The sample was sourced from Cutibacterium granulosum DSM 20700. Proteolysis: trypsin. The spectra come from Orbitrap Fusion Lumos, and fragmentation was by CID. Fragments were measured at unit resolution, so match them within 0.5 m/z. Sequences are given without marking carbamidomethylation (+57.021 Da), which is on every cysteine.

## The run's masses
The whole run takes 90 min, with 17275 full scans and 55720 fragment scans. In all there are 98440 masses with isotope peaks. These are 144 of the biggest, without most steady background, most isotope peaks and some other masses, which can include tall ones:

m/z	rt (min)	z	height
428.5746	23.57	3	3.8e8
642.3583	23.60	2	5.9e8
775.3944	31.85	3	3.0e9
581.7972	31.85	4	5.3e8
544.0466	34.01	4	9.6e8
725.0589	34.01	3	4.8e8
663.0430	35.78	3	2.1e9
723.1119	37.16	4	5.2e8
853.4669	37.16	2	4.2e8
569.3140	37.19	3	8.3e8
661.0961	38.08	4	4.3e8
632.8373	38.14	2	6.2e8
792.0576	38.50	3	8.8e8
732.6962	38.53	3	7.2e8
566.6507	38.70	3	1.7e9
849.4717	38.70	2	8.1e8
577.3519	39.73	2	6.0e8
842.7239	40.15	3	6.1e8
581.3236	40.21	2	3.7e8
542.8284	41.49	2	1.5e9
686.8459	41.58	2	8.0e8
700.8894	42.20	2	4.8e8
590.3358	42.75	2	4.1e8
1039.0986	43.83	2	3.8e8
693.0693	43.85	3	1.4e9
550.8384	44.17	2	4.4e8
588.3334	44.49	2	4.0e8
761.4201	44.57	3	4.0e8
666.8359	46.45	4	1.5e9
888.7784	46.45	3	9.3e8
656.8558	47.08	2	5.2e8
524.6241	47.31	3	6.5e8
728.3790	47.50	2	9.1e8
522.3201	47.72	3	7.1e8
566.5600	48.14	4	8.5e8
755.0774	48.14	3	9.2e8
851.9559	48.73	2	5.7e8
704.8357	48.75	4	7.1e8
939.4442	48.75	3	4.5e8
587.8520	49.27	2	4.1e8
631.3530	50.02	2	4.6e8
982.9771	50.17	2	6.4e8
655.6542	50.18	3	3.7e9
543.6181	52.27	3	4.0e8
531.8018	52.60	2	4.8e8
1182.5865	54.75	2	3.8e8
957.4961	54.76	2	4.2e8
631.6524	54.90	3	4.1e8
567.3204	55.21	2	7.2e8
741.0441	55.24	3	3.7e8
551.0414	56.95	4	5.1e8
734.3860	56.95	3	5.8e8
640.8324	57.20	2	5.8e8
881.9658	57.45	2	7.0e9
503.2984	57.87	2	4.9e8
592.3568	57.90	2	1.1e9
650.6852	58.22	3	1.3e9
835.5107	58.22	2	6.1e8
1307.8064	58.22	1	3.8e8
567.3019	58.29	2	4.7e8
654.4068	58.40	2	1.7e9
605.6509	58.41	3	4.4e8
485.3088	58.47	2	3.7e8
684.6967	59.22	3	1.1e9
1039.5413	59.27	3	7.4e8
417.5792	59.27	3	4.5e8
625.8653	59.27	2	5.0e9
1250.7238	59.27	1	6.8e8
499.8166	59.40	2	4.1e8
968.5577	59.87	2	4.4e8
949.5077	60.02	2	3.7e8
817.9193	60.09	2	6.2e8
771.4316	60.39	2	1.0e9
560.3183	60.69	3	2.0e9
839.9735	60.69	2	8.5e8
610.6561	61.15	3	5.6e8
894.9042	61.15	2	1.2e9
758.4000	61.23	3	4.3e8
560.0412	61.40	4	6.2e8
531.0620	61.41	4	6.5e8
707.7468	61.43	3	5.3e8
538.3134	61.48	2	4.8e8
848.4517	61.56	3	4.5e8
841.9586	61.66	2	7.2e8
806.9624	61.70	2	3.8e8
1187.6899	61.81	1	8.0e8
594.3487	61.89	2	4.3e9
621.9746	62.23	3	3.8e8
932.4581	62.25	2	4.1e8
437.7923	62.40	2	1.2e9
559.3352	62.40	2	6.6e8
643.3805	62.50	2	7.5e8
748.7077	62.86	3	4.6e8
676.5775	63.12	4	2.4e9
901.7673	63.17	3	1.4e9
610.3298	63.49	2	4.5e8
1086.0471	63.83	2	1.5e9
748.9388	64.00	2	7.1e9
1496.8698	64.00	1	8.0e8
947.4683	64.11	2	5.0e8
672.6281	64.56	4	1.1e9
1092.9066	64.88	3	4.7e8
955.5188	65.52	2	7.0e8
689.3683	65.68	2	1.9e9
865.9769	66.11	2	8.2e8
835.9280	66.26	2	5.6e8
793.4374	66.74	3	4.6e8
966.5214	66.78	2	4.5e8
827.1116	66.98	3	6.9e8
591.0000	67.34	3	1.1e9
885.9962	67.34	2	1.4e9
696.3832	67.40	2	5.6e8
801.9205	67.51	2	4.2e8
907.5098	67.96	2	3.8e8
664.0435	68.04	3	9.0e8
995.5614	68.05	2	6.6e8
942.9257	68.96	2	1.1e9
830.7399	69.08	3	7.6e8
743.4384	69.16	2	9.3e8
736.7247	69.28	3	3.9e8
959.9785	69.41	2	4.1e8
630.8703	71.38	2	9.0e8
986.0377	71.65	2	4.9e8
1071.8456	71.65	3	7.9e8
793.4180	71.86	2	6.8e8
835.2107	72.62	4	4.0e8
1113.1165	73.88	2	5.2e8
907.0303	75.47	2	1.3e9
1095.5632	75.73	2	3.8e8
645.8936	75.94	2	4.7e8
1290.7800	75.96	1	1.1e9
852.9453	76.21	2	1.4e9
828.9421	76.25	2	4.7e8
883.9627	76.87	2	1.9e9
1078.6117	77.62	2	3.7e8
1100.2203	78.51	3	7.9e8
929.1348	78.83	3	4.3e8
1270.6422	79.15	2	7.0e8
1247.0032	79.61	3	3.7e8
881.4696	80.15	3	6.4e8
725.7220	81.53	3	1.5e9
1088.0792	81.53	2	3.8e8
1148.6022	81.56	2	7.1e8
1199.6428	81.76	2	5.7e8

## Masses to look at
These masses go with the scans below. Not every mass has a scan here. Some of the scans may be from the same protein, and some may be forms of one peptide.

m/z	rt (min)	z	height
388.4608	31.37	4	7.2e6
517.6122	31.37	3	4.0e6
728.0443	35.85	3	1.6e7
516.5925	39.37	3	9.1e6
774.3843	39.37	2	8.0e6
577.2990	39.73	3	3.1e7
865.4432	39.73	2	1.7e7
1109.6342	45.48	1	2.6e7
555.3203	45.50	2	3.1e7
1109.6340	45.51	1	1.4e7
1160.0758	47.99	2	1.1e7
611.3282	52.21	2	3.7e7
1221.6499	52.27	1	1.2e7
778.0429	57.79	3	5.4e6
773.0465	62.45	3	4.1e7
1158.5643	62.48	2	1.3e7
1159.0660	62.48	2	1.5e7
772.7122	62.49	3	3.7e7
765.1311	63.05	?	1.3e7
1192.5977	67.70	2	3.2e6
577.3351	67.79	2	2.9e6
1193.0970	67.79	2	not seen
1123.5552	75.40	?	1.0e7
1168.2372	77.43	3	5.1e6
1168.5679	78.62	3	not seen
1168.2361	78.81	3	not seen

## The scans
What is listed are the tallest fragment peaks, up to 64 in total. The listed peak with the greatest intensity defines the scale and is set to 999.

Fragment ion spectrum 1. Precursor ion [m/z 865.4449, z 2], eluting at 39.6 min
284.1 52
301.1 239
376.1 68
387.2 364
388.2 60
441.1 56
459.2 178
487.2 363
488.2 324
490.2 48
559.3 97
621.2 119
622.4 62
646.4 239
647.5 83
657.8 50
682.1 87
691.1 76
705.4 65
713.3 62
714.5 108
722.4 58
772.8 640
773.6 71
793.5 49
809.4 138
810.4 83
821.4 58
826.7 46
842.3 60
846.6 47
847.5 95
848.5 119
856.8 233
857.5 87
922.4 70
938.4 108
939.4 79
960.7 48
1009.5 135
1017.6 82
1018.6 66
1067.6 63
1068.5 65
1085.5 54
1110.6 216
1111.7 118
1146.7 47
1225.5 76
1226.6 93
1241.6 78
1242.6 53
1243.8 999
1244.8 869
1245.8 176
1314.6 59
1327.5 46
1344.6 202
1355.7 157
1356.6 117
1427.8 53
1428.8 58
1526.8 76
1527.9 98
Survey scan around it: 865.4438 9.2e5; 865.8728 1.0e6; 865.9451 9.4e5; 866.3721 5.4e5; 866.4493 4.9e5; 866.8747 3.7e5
Candidate sequences:
1. ADYHPEGASTTLALVGK | 99%
Interpreted peaks:
ion	m/z
y13	1243.8
y13 iso1	1244.8
y15²⁺	772.8
b4 or y5	487.2
precursor-H2O²⁺	856.8
a4	459.2
b14²⁺	714.5
y13-NH3 or b12-NH3	1226.6
y14-H2O²⁺	682.1
y11	1017.6
b12-H2O	1225.5
y14²⁺	691.1
y11 iso1	1018.6
b6	713.3
b13	1314.6
b14 iso1	1428.8
b14	1427.8
y10	960.7
y12	1146.7

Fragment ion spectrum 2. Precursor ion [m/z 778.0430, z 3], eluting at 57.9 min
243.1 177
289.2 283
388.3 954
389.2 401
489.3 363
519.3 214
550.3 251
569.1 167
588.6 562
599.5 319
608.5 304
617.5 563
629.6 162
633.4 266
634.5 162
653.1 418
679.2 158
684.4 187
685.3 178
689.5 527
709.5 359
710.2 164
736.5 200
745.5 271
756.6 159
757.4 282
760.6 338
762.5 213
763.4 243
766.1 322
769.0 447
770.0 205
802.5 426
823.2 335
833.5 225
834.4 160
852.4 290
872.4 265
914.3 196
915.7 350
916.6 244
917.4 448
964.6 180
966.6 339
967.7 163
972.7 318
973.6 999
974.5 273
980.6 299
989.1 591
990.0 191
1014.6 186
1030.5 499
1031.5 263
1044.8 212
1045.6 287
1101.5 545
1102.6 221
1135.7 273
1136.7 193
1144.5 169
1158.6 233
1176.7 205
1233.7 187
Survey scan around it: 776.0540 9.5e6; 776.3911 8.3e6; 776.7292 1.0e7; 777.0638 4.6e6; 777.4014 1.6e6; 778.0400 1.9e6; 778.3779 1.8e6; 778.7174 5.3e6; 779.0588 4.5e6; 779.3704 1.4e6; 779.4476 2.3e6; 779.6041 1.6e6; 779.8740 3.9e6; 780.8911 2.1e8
Candidate sequences:
1. LELPIHVIGYGCM[+15.9949]AENMPSGK | 99%
Interpreted peaks:
ion	m/z
y4	388.3
y18²⁺	989.1
b7	802.5
y13²⁺	709.5
b8	915.7
y14²⁺	766.1
y11²⁺	599.5
b9	972.7
y9	980.6
y19²⁺	1045.6
b10	1135.7
y7-NH3	745.5
y6	633.4
b8 iso1	916.6
y8	833.5
y5	519.3
y7	762.5
b10 iso1	1136.7
b2	243.1

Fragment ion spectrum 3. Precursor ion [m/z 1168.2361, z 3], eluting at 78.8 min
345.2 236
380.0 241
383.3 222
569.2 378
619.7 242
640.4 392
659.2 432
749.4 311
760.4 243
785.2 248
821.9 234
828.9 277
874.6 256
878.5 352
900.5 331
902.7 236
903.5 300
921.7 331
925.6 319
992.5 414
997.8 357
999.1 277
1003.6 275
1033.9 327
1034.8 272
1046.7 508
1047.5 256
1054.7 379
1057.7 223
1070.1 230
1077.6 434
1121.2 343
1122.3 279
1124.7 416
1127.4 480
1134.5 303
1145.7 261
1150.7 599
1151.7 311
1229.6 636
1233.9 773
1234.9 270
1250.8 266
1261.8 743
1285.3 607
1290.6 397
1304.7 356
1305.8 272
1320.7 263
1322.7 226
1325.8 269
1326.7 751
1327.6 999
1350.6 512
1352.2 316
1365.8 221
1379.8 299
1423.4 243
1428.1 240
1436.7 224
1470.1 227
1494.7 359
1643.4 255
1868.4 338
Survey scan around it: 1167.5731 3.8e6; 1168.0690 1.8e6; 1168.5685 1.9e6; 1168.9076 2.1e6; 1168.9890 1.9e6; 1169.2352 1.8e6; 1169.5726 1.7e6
Candidate sequences:
1. AGGAMGAAAFLQGFVSPQADWAHLDIAGPAFNESK | 90%
Interpreted peaks:
ion	m/z
b27²⁺	1327.6
y12	1261.8
y23²⁺	1229.6
b12	1046.7
y21²⁺	1127.4
y20²⁺	1077.6
b8-H2O	569.2
y28²⁺	1494.7
y17²⁺	921.7
y25³⁺ or b11-H2O	900.5
y19²⁺	1033.9
y15²⁺	828.9
b14	1250.8
b12 iso1	1047.5
y26²⁺	1423.4
y3-H2O	345.2
b16	1436.7

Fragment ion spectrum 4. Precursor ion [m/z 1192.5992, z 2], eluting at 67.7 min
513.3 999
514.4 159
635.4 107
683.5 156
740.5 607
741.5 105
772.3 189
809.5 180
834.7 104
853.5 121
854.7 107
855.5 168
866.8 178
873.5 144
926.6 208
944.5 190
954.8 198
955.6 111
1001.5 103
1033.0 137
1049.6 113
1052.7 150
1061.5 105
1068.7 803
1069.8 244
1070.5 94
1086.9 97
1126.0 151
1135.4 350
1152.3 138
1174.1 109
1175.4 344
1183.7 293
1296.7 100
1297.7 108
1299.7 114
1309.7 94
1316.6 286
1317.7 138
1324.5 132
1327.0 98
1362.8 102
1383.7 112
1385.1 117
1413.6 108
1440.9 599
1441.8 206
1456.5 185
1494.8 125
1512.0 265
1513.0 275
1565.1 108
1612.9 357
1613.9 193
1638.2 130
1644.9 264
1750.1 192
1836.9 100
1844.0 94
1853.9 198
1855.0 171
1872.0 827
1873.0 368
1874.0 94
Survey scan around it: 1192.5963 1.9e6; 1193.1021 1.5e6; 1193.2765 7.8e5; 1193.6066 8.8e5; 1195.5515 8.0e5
Candidate sequences:
1. N[+0.9840]GFSLDHTAGSLDNTLGGIPLQR | 95%
Interpreted peaks:
ion	m/z
y4	513.3
b19	1872.0
y10	1068.7
y7	740.5
y14	1440.9
b19 iso1	1873.0
y16	1612.9
y22²⁺	1135.4
b13	1316.6
y15 iso1	1513.0
y15	1512.0
b16	1644.9
y10 iso1	1069.8
b9-H2O	926.6
y14 iso1	1441.8
y9	954.8
b19-H2O	1853.9
y16 iso1	1613.9
y17	1750.1
b9	944.5
b7	772.3
b19-H2O iso1	1855.0
b8-H2O	855.5
y4 iso1	514.4
y6	683.5
b8	873.5
b13 iso1	1317.7
y15-NH3	1494.8
y8	853.5
b13-NH3	1299.7
y13	1383.7
y9 iso1	955.6
b14-NH3	1413.6
b6	635.4
y7 iso1	741.5
b10	1001.5
y12	1296.7
b11-H2O	1070.5

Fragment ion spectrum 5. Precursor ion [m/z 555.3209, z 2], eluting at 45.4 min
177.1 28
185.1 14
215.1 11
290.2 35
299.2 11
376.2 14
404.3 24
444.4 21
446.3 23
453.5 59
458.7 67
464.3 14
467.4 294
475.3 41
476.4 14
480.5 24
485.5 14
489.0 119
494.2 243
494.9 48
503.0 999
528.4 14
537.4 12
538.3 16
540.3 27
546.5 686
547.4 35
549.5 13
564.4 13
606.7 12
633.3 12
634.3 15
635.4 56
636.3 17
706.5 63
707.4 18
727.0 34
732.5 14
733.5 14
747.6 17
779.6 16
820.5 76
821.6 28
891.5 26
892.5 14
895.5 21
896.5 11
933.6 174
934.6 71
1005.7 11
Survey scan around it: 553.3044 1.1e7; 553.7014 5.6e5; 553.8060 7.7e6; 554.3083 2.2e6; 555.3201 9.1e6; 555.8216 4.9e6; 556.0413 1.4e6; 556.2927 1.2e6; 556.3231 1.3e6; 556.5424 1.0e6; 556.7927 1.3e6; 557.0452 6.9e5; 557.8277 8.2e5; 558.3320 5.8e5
Candidate sequences:
1. TLVHLAANLAS | 99%
Interpreted peaks:
ion	m/z
b10²⁺	503.0
precursor-H2O²⁺	546.5
b9²⁺	467.4
b9	933.6
b8	820.5
b9 iso1	934.6
b7	706.5
b6	635.4
y5	475.3
y3	290.2
b8 iso1	821.6
y2	177.1
y4	404.3
y9	895.5
b7 iso1	707.4
b6 iso1	636.3
y5 iso1	476.4
b5	564.4
y9 iso1	896.5

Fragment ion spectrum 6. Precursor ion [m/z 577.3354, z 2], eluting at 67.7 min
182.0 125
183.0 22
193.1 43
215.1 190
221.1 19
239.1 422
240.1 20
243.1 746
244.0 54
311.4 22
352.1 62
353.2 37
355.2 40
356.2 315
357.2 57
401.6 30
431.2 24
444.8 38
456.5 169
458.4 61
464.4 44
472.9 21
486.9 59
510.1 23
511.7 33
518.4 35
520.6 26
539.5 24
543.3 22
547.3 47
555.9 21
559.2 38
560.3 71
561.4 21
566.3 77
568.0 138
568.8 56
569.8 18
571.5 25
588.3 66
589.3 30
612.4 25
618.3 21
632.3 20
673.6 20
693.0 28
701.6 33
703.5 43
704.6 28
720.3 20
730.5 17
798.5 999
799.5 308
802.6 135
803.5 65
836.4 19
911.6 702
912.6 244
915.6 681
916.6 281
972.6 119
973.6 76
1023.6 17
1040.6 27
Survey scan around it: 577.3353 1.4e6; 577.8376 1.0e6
Relative to scan 2, this peptide measures about 1178.45 Da lighter. The peaks in common include that scan's b2, b7, b8 and b9. Shifted by that mass, divided by the ion's charge: scan 2's y19²⁺ to 456.5 (y8²⁺ here).
Candidate sequences:
1. LELPIHVIGY | 99%
Interpreted peaks:
ion	m/z
y7	798.5
b2	243.1
y8	911.6
b8	915.6
y2	239.1
b3	356.2
y7 iso1	799.5
b8 iso1	916.6
y8 iso1	912.6
a2	215.1
y8²⁺	456.5
precursor-H2O²⁺	568.0
b7	802.6
y1	182.0
b9	972.6
b5	566.3
b9 iso1	973.6
y5	588.3
b7 iso1	803.5
y3	352.1
b3 iso1	357.2
b6	703.5
y5 iso1	589.3
y9	1040.6
y2-H2O	221.1

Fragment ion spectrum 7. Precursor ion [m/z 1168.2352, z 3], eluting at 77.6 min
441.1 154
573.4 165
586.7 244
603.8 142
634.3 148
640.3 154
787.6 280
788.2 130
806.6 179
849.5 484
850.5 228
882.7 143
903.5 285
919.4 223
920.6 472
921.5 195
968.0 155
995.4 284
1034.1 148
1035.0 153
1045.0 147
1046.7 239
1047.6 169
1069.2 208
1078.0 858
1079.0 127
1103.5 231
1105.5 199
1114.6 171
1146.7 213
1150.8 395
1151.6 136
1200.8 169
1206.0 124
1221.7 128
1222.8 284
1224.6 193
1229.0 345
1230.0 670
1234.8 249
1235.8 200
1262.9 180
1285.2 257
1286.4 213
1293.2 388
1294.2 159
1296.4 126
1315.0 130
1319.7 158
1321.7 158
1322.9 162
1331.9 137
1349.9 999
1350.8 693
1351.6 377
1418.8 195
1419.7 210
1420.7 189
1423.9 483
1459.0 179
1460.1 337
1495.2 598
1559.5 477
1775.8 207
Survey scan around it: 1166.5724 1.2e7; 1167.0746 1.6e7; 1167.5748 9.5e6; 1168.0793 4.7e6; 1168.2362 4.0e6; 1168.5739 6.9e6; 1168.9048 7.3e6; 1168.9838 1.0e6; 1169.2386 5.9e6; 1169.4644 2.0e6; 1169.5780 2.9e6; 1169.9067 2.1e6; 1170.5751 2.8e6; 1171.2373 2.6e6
The same precursor as scan 3. The peaks in common include scan 3's b12, y19²⁺ and y20²⁺.
Candidate sequences:
1. AGGAMGAAAFLQGFVSPQADWAHLDIAGPAFNESK | 90%
Interpreted peaks:
ion	m/z
y25²⁺ or b15	1349.9
y20²⁺	1078.0
y8	849.5
y9	920.6
y24²⁺	1293.2
y23²⁺	1229.0
y9-NH3	903.5
b10-H2O	787.6
b12	1046.7
b13	1103.5
y8 iso1	850.5
b16-NH3	1419.7
b16-H2O	1418.8
b16-NH3 iso1	1420.7
y27²⁺	1459.0
b12 iso1	1047.6
y22²⁺	1200.8
y19²⁺	1034.1

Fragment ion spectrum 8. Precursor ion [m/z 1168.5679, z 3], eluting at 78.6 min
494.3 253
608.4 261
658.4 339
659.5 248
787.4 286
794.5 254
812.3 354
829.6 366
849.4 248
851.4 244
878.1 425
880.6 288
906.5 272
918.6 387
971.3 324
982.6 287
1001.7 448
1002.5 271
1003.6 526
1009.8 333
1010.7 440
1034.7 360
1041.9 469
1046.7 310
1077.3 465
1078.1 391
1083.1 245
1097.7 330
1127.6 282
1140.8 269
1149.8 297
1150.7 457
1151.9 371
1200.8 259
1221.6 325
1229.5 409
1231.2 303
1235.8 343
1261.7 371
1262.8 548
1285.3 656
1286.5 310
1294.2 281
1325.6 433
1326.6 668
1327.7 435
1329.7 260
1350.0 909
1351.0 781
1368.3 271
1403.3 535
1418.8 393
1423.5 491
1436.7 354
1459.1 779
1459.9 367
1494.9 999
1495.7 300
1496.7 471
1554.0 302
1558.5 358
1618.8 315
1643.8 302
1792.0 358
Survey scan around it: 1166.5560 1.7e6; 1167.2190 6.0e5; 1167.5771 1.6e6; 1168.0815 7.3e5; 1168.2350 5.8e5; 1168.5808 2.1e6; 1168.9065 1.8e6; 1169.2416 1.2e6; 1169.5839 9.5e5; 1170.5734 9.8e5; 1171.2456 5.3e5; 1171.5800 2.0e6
Against scan 3, the neutral mass is about 1.00 Da heavier. The peaks in common include that scan's b12, b16, y12, y20²⁺, y21²⁺, y23²⁺ and y28²⁺.
Candidate sequences:
1. AGGAMGAAAFLQGFVSPQ[+0.9840]ADWAHLDIAGPAFNESK | 55%
2. AGGAMGAAAFLQGFVSPQADWAHLDIAGPAFN[+0.9840]ESK | 10%
3. other | 35%
The fragments leave the site open.
Interpreted peaks (best match):
ion	m/z
y28²⁺	1494.9
y23²⁺	1229.5
y20²⁺	1078.1
b11	918.6
y12	1261.7
y19²⁺	1034.7
b16	1436.7
b9	658.4
b12	1046.7
b10-H2O	787.4
y21²⁺	1127.6
y8	849.4

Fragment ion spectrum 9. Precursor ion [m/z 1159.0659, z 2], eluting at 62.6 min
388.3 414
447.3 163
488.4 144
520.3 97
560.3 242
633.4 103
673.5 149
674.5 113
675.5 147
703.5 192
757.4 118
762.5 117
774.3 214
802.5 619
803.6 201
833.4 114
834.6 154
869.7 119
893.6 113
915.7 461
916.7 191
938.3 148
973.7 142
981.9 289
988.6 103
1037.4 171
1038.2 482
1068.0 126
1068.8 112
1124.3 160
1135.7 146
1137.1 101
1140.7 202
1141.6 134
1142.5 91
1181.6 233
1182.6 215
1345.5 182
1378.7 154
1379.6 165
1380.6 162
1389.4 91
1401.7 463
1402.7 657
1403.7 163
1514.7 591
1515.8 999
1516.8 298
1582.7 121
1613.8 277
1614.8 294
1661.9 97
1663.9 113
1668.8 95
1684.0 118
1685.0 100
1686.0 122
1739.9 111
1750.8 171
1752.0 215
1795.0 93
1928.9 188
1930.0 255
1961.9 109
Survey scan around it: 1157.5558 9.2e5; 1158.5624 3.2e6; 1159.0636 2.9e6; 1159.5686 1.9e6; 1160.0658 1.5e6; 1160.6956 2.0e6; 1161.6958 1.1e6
Candidate sequences:
1. LELPIHVIGYGCMAENMPSGK with an M+1 precursor | 99%
Interpreted peaks:
ion	m/z
b7	802.5
y14	1514.7
y13	1401.7
b8	915.7
y4	388.3
y15 iso1	1614.8
y15	1613.8
b17 iso1	1930.0
y11	1181.6
y11 iso1	1182.6
y16 iso1	1752.0
b7 iso1	803.6
b6	703.5
b8 iso1	916.7
b17	1928.9
y16	1750.8
a6	675.5
b10	1135.7
b15	1684.0
y7	762.5
y8	833.4
y6	633.4
b15 iso1	1685.0

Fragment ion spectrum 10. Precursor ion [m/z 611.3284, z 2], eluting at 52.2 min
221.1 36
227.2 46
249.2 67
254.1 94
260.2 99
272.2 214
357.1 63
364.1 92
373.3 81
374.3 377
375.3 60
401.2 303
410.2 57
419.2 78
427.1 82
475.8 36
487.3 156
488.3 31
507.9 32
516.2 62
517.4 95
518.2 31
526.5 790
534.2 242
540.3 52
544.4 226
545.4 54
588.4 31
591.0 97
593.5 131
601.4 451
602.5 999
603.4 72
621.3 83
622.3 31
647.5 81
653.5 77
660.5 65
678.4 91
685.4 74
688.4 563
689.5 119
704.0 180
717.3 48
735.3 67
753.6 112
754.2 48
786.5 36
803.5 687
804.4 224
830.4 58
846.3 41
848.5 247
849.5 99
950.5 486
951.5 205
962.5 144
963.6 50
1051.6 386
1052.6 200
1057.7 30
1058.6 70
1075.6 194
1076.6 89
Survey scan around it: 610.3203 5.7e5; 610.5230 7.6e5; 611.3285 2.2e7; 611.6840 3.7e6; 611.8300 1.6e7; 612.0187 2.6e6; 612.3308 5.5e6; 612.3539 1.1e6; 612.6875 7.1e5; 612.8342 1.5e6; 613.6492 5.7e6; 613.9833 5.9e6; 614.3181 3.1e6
Candidate sequences:
1. GITFDSGGLNIK | 99%
Interpreted peaks:
ion	m/z
precursor-H2O²⁺	602.5
y10²⁺	526.5
y8	803.5
y7	688.4
y9	950.5
y6	601.4
y10	1051.6
y3	374.3
b4-H2O	401.2
b9	848.5
b5	534.2
y5	544.4
y8 iso1	804.4
b3	272.2
y9 iso1	951.5
y10 iso1	1052.6
b11	1075.6
y4	487.3
b10	962.5
y7 iso1	689.5
y2	260.2
b9 iso1	849.5
y10-H2O²⁺	517.4
b3-H2O	254.1
b7	678.4
b11 iso1	1076.6
b6	621.3
b4	419.2
b11-NH3	1058.6
b8	735.3
b7-H2O	660.5
y3 iso1	375.3
b9-H2O	830.4
y5 iso1	545.4
b10 iso1	963.6
b8-H2O	717.3
y9²⁺	475.8
y8-NH3	786.5
b6 iso1	622.3
y4 iso1	488.3
b11-H2O	1057.7

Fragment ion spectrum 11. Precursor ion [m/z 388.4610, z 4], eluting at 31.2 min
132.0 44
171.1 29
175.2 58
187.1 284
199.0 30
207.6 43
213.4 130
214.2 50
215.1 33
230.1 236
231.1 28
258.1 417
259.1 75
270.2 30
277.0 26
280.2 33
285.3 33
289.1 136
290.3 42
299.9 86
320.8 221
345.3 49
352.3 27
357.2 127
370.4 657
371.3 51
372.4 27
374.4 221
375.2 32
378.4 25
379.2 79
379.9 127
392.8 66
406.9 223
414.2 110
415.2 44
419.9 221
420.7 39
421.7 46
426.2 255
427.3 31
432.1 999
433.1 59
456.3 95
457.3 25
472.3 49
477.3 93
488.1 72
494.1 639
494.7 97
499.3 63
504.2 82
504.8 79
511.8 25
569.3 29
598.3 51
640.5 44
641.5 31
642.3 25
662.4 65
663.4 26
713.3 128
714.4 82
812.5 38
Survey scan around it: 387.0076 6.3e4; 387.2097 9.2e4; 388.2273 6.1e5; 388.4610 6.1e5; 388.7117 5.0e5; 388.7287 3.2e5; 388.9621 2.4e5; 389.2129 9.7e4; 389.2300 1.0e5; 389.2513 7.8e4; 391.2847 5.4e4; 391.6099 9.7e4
Candidate sequences:
1. AWRPSDVVTIHGGR | 99%
Interpreted peaks:
ion	m/z
y12³⁺	432.1
y7²⁺	370.4
y13³⁺	494.1
b2	258.1
y4	426.2
a2	230.1
b7²⁺	406.9
y8²⁺	419.9
y6²⁺	320.8
y3	289.1
b6	713.3
b6²⁺	357.2
y11³⁺	379.9
b3	414.2
b8²⁺	456.3
y9²⁺	477.3
b5²⁺	299.9
y1	175.2
b5	598.3
y6	640.5
y4 iso1	427.3
y11²⁺	569.3

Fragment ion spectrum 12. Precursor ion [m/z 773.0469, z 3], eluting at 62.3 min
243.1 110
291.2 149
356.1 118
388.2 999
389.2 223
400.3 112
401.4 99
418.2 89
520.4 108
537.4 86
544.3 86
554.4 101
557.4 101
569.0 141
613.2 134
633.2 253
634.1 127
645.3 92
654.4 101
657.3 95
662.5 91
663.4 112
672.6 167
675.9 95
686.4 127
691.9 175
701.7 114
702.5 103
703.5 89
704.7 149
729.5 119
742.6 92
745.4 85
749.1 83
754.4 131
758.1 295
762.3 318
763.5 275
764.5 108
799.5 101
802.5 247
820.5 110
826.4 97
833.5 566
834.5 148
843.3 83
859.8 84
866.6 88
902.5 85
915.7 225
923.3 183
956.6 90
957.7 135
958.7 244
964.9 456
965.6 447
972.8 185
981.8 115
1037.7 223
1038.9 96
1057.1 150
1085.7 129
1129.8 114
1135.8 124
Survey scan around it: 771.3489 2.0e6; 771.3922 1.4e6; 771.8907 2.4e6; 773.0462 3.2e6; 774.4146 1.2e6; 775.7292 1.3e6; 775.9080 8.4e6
Candidate sequences:
1. LELPIHVIGYGCMAENMPSGK with an M+1 precursor | 98%
Interpreted peaks:
ion	m/z
y4	388.2
y8	833.5
b17²⁺	964.9
y7	762.3
y14²⁺	758.1
y6	633.2
b7	802.5
b8	915.7
y19²⁺	1037.7
y4 iso1	389.2
b19²⁺	1057.1
y3	291.2
y8 iso1	834.5
b20²⁺	1085.7
y6 iso1	634.1
b10	1135.8
b3	356.1
y13²⁺	701.7
b2	243.1
b13²⁺	742.6
y7-NH3	745.4

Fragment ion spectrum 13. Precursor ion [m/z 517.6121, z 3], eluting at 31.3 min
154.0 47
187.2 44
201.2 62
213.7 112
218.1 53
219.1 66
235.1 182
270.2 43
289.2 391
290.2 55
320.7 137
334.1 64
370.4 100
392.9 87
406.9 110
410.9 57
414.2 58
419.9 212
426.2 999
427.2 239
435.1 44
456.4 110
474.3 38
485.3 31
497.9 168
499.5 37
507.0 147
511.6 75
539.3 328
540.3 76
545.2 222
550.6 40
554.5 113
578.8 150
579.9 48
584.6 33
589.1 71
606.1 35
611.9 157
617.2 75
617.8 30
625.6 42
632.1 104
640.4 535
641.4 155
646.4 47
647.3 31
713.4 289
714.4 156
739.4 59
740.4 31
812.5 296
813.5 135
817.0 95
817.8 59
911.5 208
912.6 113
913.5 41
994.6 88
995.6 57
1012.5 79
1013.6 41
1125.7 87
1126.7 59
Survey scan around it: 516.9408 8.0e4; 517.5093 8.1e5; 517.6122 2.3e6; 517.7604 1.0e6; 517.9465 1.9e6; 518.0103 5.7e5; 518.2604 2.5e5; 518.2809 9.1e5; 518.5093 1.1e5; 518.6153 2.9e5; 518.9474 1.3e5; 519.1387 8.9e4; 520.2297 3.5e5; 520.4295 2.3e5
The same neutral mass as scan 11, at another charge and at about the same time. Recurring here: scan 11's b7²⁺, b8²⁺, y3, y4, y6, y6²⁺, y7²⁺ and y8²⁺.
Candidate sequences:
1. AWRPSDVVTIHGGR | 99%
Interpreted peaks:
ion	m/z
y4	426.2
y6	640.4
y3	289.2
y5	539.3
b7	812.5
b6	713.4
y4 iso1	427.2
y8²⁺	419.9
b8	911.5
b9-H2O²⁺	497.9
b6 iso1	714.4
y6 iso1	641.4
b9²⁺	507.0
y6²⁺	320.7
b7 iso1	813.5
b10-H2O²⁺	554.5
b8 iso1	912.6
y4²⁺	213.7
b7²⁺	406.9
b8²⁺	456.4
b11²⁺	632.1
y7²⁺	370.4
b9-H2O	994.6
b10	1125.7
b9	1012.5
y5 iso1	540.3
y7	739.4
b10 iso1	1126.7
b3	414.2
b9-H2O iso1	995.6
y8-H2O²⁺	410.9
y5²⁺	270.2
b9 iso1	1013.6

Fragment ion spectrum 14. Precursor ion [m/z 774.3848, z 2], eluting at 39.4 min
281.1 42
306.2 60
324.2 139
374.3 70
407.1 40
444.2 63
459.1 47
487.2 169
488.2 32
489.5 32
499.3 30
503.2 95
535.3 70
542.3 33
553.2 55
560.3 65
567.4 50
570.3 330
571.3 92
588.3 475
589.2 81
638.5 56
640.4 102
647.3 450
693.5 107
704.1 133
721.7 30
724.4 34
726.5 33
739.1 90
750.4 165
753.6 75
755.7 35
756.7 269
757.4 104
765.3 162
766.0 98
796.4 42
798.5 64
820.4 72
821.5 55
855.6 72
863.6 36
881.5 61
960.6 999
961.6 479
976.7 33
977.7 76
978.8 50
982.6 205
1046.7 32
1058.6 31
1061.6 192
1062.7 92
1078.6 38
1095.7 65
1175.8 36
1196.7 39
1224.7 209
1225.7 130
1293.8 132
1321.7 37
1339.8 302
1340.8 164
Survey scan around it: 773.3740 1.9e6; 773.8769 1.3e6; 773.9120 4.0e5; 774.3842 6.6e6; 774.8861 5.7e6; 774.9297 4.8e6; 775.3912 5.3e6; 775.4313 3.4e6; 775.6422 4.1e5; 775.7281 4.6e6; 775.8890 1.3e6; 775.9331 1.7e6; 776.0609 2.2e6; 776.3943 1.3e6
Candidate sequences:
1. AHDYTPLGGTGFGVR | 99%
Interpreted peaks:
ion	m/z
y10	960.6
y10 iso1	961.6
b5	588.3
b5-H2O	570.3
y13	1339.8
y12	1224.7
y11	1061.6
b4	487.2
y8	750.4
y13 iso1	1340.8
precursor-H2O²⁺	765.3
b3	324.2
y12 iso1	1225.7
y7	693.5
b5-H2O iso1	571.3
y11 iso1	1062.7
y14²⁺	739.1
b5 iso1	589.2
b8	855.6
y5	535.3
a5	560.3
b7	798.5
b3-H2O	306.2
y13-H2O	1321.7
y9	863.6
b4 iso1	488.2

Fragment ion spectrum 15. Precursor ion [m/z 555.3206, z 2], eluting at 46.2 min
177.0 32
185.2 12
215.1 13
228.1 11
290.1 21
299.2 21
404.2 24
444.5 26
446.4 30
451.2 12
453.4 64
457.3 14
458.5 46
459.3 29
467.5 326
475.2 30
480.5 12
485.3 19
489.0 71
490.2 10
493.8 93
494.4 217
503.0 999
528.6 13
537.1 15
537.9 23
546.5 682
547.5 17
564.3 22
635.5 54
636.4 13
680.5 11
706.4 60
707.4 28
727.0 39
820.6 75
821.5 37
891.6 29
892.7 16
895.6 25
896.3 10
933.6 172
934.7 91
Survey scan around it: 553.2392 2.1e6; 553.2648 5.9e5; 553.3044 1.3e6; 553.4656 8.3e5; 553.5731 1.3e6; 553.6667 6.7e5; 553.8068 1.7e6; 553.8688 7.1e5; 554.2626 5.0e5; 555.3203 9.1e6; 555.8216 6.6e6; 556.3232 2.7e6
The same precursor as scan 5. Shared peaks include scan 5's b9, b9²⁺, b10²⁺, y2, y3, y4, y5 and y9.
Candidate sequences:
1. TLVHLAANLAS | 99%
Interpreted peaks:
ion	m/z
b10²⁺	503.0
b9²⁺	467.5
b9	933.6
b10-H2O²⁺	493.8
b9 iso1	934.7
b8	820.6
b7	706.4
b6	635.5
b8 iso1	821.5
y2	177.0
y5	475.2
b7 iso1	707.4
y9	895.6
y4	404.2
b5	564.3
y3	290.1
b6 iso1	636.4

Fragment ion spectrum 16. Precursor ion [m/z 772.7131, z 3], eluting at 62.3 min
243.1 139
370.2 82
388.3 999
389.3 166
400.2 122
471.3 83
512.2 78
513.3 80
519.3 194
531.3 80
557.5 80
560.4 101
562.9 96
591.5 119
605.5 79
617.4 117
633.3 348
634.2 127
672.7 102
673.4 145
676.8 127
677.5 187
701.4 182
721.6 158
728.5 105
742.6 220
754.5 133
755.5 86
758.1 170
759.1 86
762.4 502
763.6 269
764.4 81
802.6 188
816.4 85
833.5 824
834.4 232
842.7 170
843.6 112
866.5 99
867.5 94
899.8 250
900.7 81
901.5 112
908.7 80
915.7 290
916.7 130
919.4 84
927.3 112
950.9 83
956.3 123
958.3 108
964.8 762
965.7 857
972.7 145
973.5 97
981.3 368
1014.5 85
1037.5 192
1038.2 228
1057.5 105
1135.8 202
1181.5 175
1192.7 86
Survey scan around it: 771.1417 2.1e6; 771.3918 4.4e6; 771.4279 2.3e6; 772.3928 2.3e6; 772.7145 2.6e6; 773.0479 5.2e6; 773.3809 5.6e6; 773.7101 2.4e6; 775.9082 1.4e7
Relative to scan 2, the neutral mass is about 15.99 Da lighter. The peaks in common include scan 2's b8, b9, b10, y4, y5, y6, y7 and y8. Shifted by that mass, divided by the ion's charge: scan 2's y11²⁺ to 591.5, y13²⁺ to 701.4, y14²⁺ to 758.1, y18²⁺ to 981.3, y19²⁺ to 1037.5.
Candidate sequences:
1. LELPIHVIGYGCMAENMPSGK | 99%
Interpreted peaks:
ion	m/z
y4	388.3
y8	833.5
b17²⁺	964.8
y7	762.4
y18²⁺	981.3
y6	633.3
b8	915.7
b16²⁺	899.8
y8 iso1	834.4
b13²⁺	742.6
b10	1135.8
y5	519.3
y19²⁺	1037.5
b7	802.6
y13²⁺	701.4
y11	1181.5
b15²⁺	842.7
y14²⁺	758.1
y4 iso1	389.3
b9	972.7
b2	243.1
b8 iso1	916.7
y6 iso1	634.2
y11²⁺	591.5
y10²⁺	562.9
b11	1192.7

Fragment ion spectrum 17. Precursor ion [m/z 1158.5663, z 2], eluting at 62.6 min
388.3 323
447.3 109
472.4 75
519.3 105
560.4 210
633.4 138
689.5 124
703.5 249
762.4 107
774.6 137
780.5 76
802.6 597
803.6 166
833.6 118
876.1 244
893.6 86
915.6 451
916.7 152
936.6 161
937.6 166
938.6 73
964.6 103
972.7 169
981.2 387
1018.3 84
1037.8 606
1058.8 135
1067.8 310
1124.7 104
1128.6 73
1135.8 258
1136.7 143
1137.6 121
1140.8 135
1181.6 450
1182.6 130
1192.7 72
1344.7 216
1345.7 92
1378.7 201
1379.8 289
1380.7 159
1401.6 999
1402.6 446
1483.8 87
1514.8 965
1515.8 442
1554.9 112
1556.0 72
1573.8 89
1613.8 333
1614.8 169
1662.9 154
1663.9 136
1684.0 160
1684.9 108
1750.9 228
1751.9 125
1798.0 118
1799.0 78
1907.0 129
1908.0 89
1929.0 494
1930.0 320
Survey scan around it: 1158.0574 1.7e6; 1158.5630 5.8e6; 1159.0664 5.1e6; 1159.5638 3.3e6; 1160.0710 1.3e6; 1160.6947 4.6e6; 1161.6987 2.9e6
Same neutral mass as scan 16, in a different charge state and at about the same time. Recurring here: scan 16's y4, y5, y6, y7, y8, y11, y18²⁺ and y19²⁺.
Candidate sequences:
1. LELPIHVIGYGCMAENMPSGK | 99%
Interpreted peaks:
ion	m/z
y13	1401.6
y14	1514.8
y19²⁺	1037.8
b7	802.6
b17	1929.0
b8	915.6
y11	1181.6
y13 iso1	1402.6
y14 iso1	1515.8
y18²⁺	981.2
y15	1613.8
y4	388.3
b17 iso1	1930.0
b10	1135.8
b6	703.5
y16²⁺	876.1
y16	1750.9
y12	1344.7
b9	972.7
y15 iso1	1614.8
b7 iso1	803.6
b15	1684.0
b8 iso1	916.7
b10 iso1	1136.7
y6	633.4
a7	774.6
y11 iso1	1182.6
y16 iso1	1751.9
y8	833.6
b16	1798.0
b14	1554.9
b15 iso1	1684.9
y7	762.4
y5	519.3
y10	1124.7
y9	964.6
y12 iso1	1345.7
b13	1483.8
b16 iso1	1799.0
b11	1192.7
b14 iso1	1556.0

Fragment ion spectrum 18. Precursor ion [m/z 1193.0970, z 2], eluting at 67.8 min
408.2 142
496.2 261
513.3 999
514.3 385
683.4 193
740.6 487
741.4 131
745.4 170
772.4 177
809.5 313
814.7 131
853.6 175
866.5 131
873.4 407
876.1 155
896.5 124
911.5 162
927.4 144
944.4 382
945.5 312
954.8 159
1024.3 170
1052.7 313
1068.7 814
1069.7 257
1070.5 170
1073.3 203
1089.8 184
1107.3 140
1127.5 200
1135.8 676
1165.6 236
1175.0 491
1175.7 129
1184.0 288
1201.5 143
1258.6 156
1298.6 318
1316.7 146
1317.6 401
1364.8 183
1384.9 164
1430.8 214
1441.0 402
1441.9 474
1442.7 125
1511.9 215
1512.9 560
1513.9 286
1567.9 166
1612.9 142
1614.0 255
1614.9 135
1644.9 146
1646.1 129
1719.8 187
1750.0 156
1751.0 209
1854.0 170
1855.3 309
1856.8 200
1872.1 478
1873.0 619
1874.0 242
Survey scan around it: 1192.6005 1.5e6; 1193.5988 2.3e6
Candidate sequences:
1. N[+0.9840]GFSLDHTAGSLDNTLGGIPLQR with an M+1 precursor | 80%
2. N[+0.9840]GFSLDHTAGSLDN[+0.9840]TLGGIPLQR | 10%
The extra dalton could be deamidation or an isotope peak.
Interpreted peaks (best match):
ion	m/z
y4	513.3
y10	1068.7
b19 iso1	1873.0
y7	740.6
b19	1872.1
b8	873.4
y14	1441.0
y4 iso1	514.3
b9	944.4
b13-H2O	1298.6
y10 iso1	1069.7
y15	1511.9
b14	1430.8
y17 iso1	1751.0
y6	683.4
b7	772.4
y8	853.6
b19-H2O	1854.0
y20-H2O²⁺	1024.3
y9	954.8
y17	1750.0
b16	1644.9
b13	1316.7
b9-NH3	927.4
b12	1201.5
y16	1612.9
b16 iso1	1646.1

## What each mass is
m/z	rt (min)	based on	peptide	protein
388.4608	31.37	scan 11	AWRPSDVVTIHGGR	pepA
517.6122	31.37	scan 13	AWRPSDVVTIHGGR	pepA
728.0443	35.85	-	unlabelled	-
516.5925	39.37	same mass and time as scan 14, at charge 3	AHDYTPLGGTGFGVR	pepA
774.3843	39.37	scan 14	AHDYTPLGGTGFGVR	pepA
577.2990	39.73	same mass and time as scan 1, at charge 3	ADYHPEGASTTLALVGK	pepA
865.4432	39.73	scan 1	ADYHPEGASTTLALVGK	pepA
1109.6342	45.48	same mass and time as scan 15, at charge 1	TLVHLAANLAS	pepA
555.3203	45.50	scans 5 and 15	TLVHLAANLAS	pepA
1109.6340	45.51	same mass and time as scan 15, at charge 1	TLVHLAANLAS	pepA
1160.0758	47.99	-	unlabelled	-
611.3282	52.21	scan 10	GITFDSGGLNIK	pepA
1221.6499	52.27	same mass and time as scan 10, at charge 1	GITFDSGGLNIK	pepA
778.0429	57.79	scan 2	LELPIHVIGYGCM[+15.9949]AENMPSGK	pepA
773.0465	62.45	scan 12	LELPIHVIGYGCMAENMPSGK with an M+1 precursor	pepA
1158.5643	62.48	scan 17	LELPIHVIGYGCMAENMPSGK	pepA
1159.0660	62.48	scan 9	LELPIHVIGYGCMAENMPSGK with an M+1 precursor	pepA
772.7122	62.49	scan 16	LELPIHVIGYGCMAENMPSGK	pepA
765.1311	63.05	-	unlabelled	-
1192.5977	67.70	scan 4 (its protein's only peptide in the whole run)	N[+0.9840]GFSLDHTAGSLDNTLGGIPLQR	Acetyltransferase, GNAT family protein (U1GJJ9) (rests on one peptide)
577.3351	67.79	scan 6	LELPIHVIGY	pepA
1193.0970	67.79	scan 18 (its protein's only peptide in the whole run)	N[+0.9840]GFSLDHTAGSLDNTLGGIPLQR with an M+1 precursor (uncertain)	Acetyltransferase, GNAT family protein (U1GJJ9) (rests on one peptide)
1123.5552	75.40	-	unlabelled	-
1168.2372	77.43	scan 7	AGGAMGAAAFLQGFVSPQADWAHLDIAGPAFNESK	pepA
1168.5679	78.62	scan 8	AGGAMGAAAFLQGFVSPQ[+0.9840]ADWAHLDIAGPAFNESK (uncertain)	pepA, if the peptide is right
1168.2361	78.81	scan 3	AGGAMGAAAFLQGFVSPQADWAHLDIAGPAFNESK	pepA

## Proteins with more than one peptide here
- Scans 1, 2, 3, 5, 6, 7, 9, 10, 11, 12, 13, 14, 15, 16 and 17: 8 peptides of Probable cytosol aminopeptidase (pepA, A0A9X5LTS8). These scans cover residues 258-286, 314-348 and 448-508 of its 508 residues. Scan 8 may belong here too.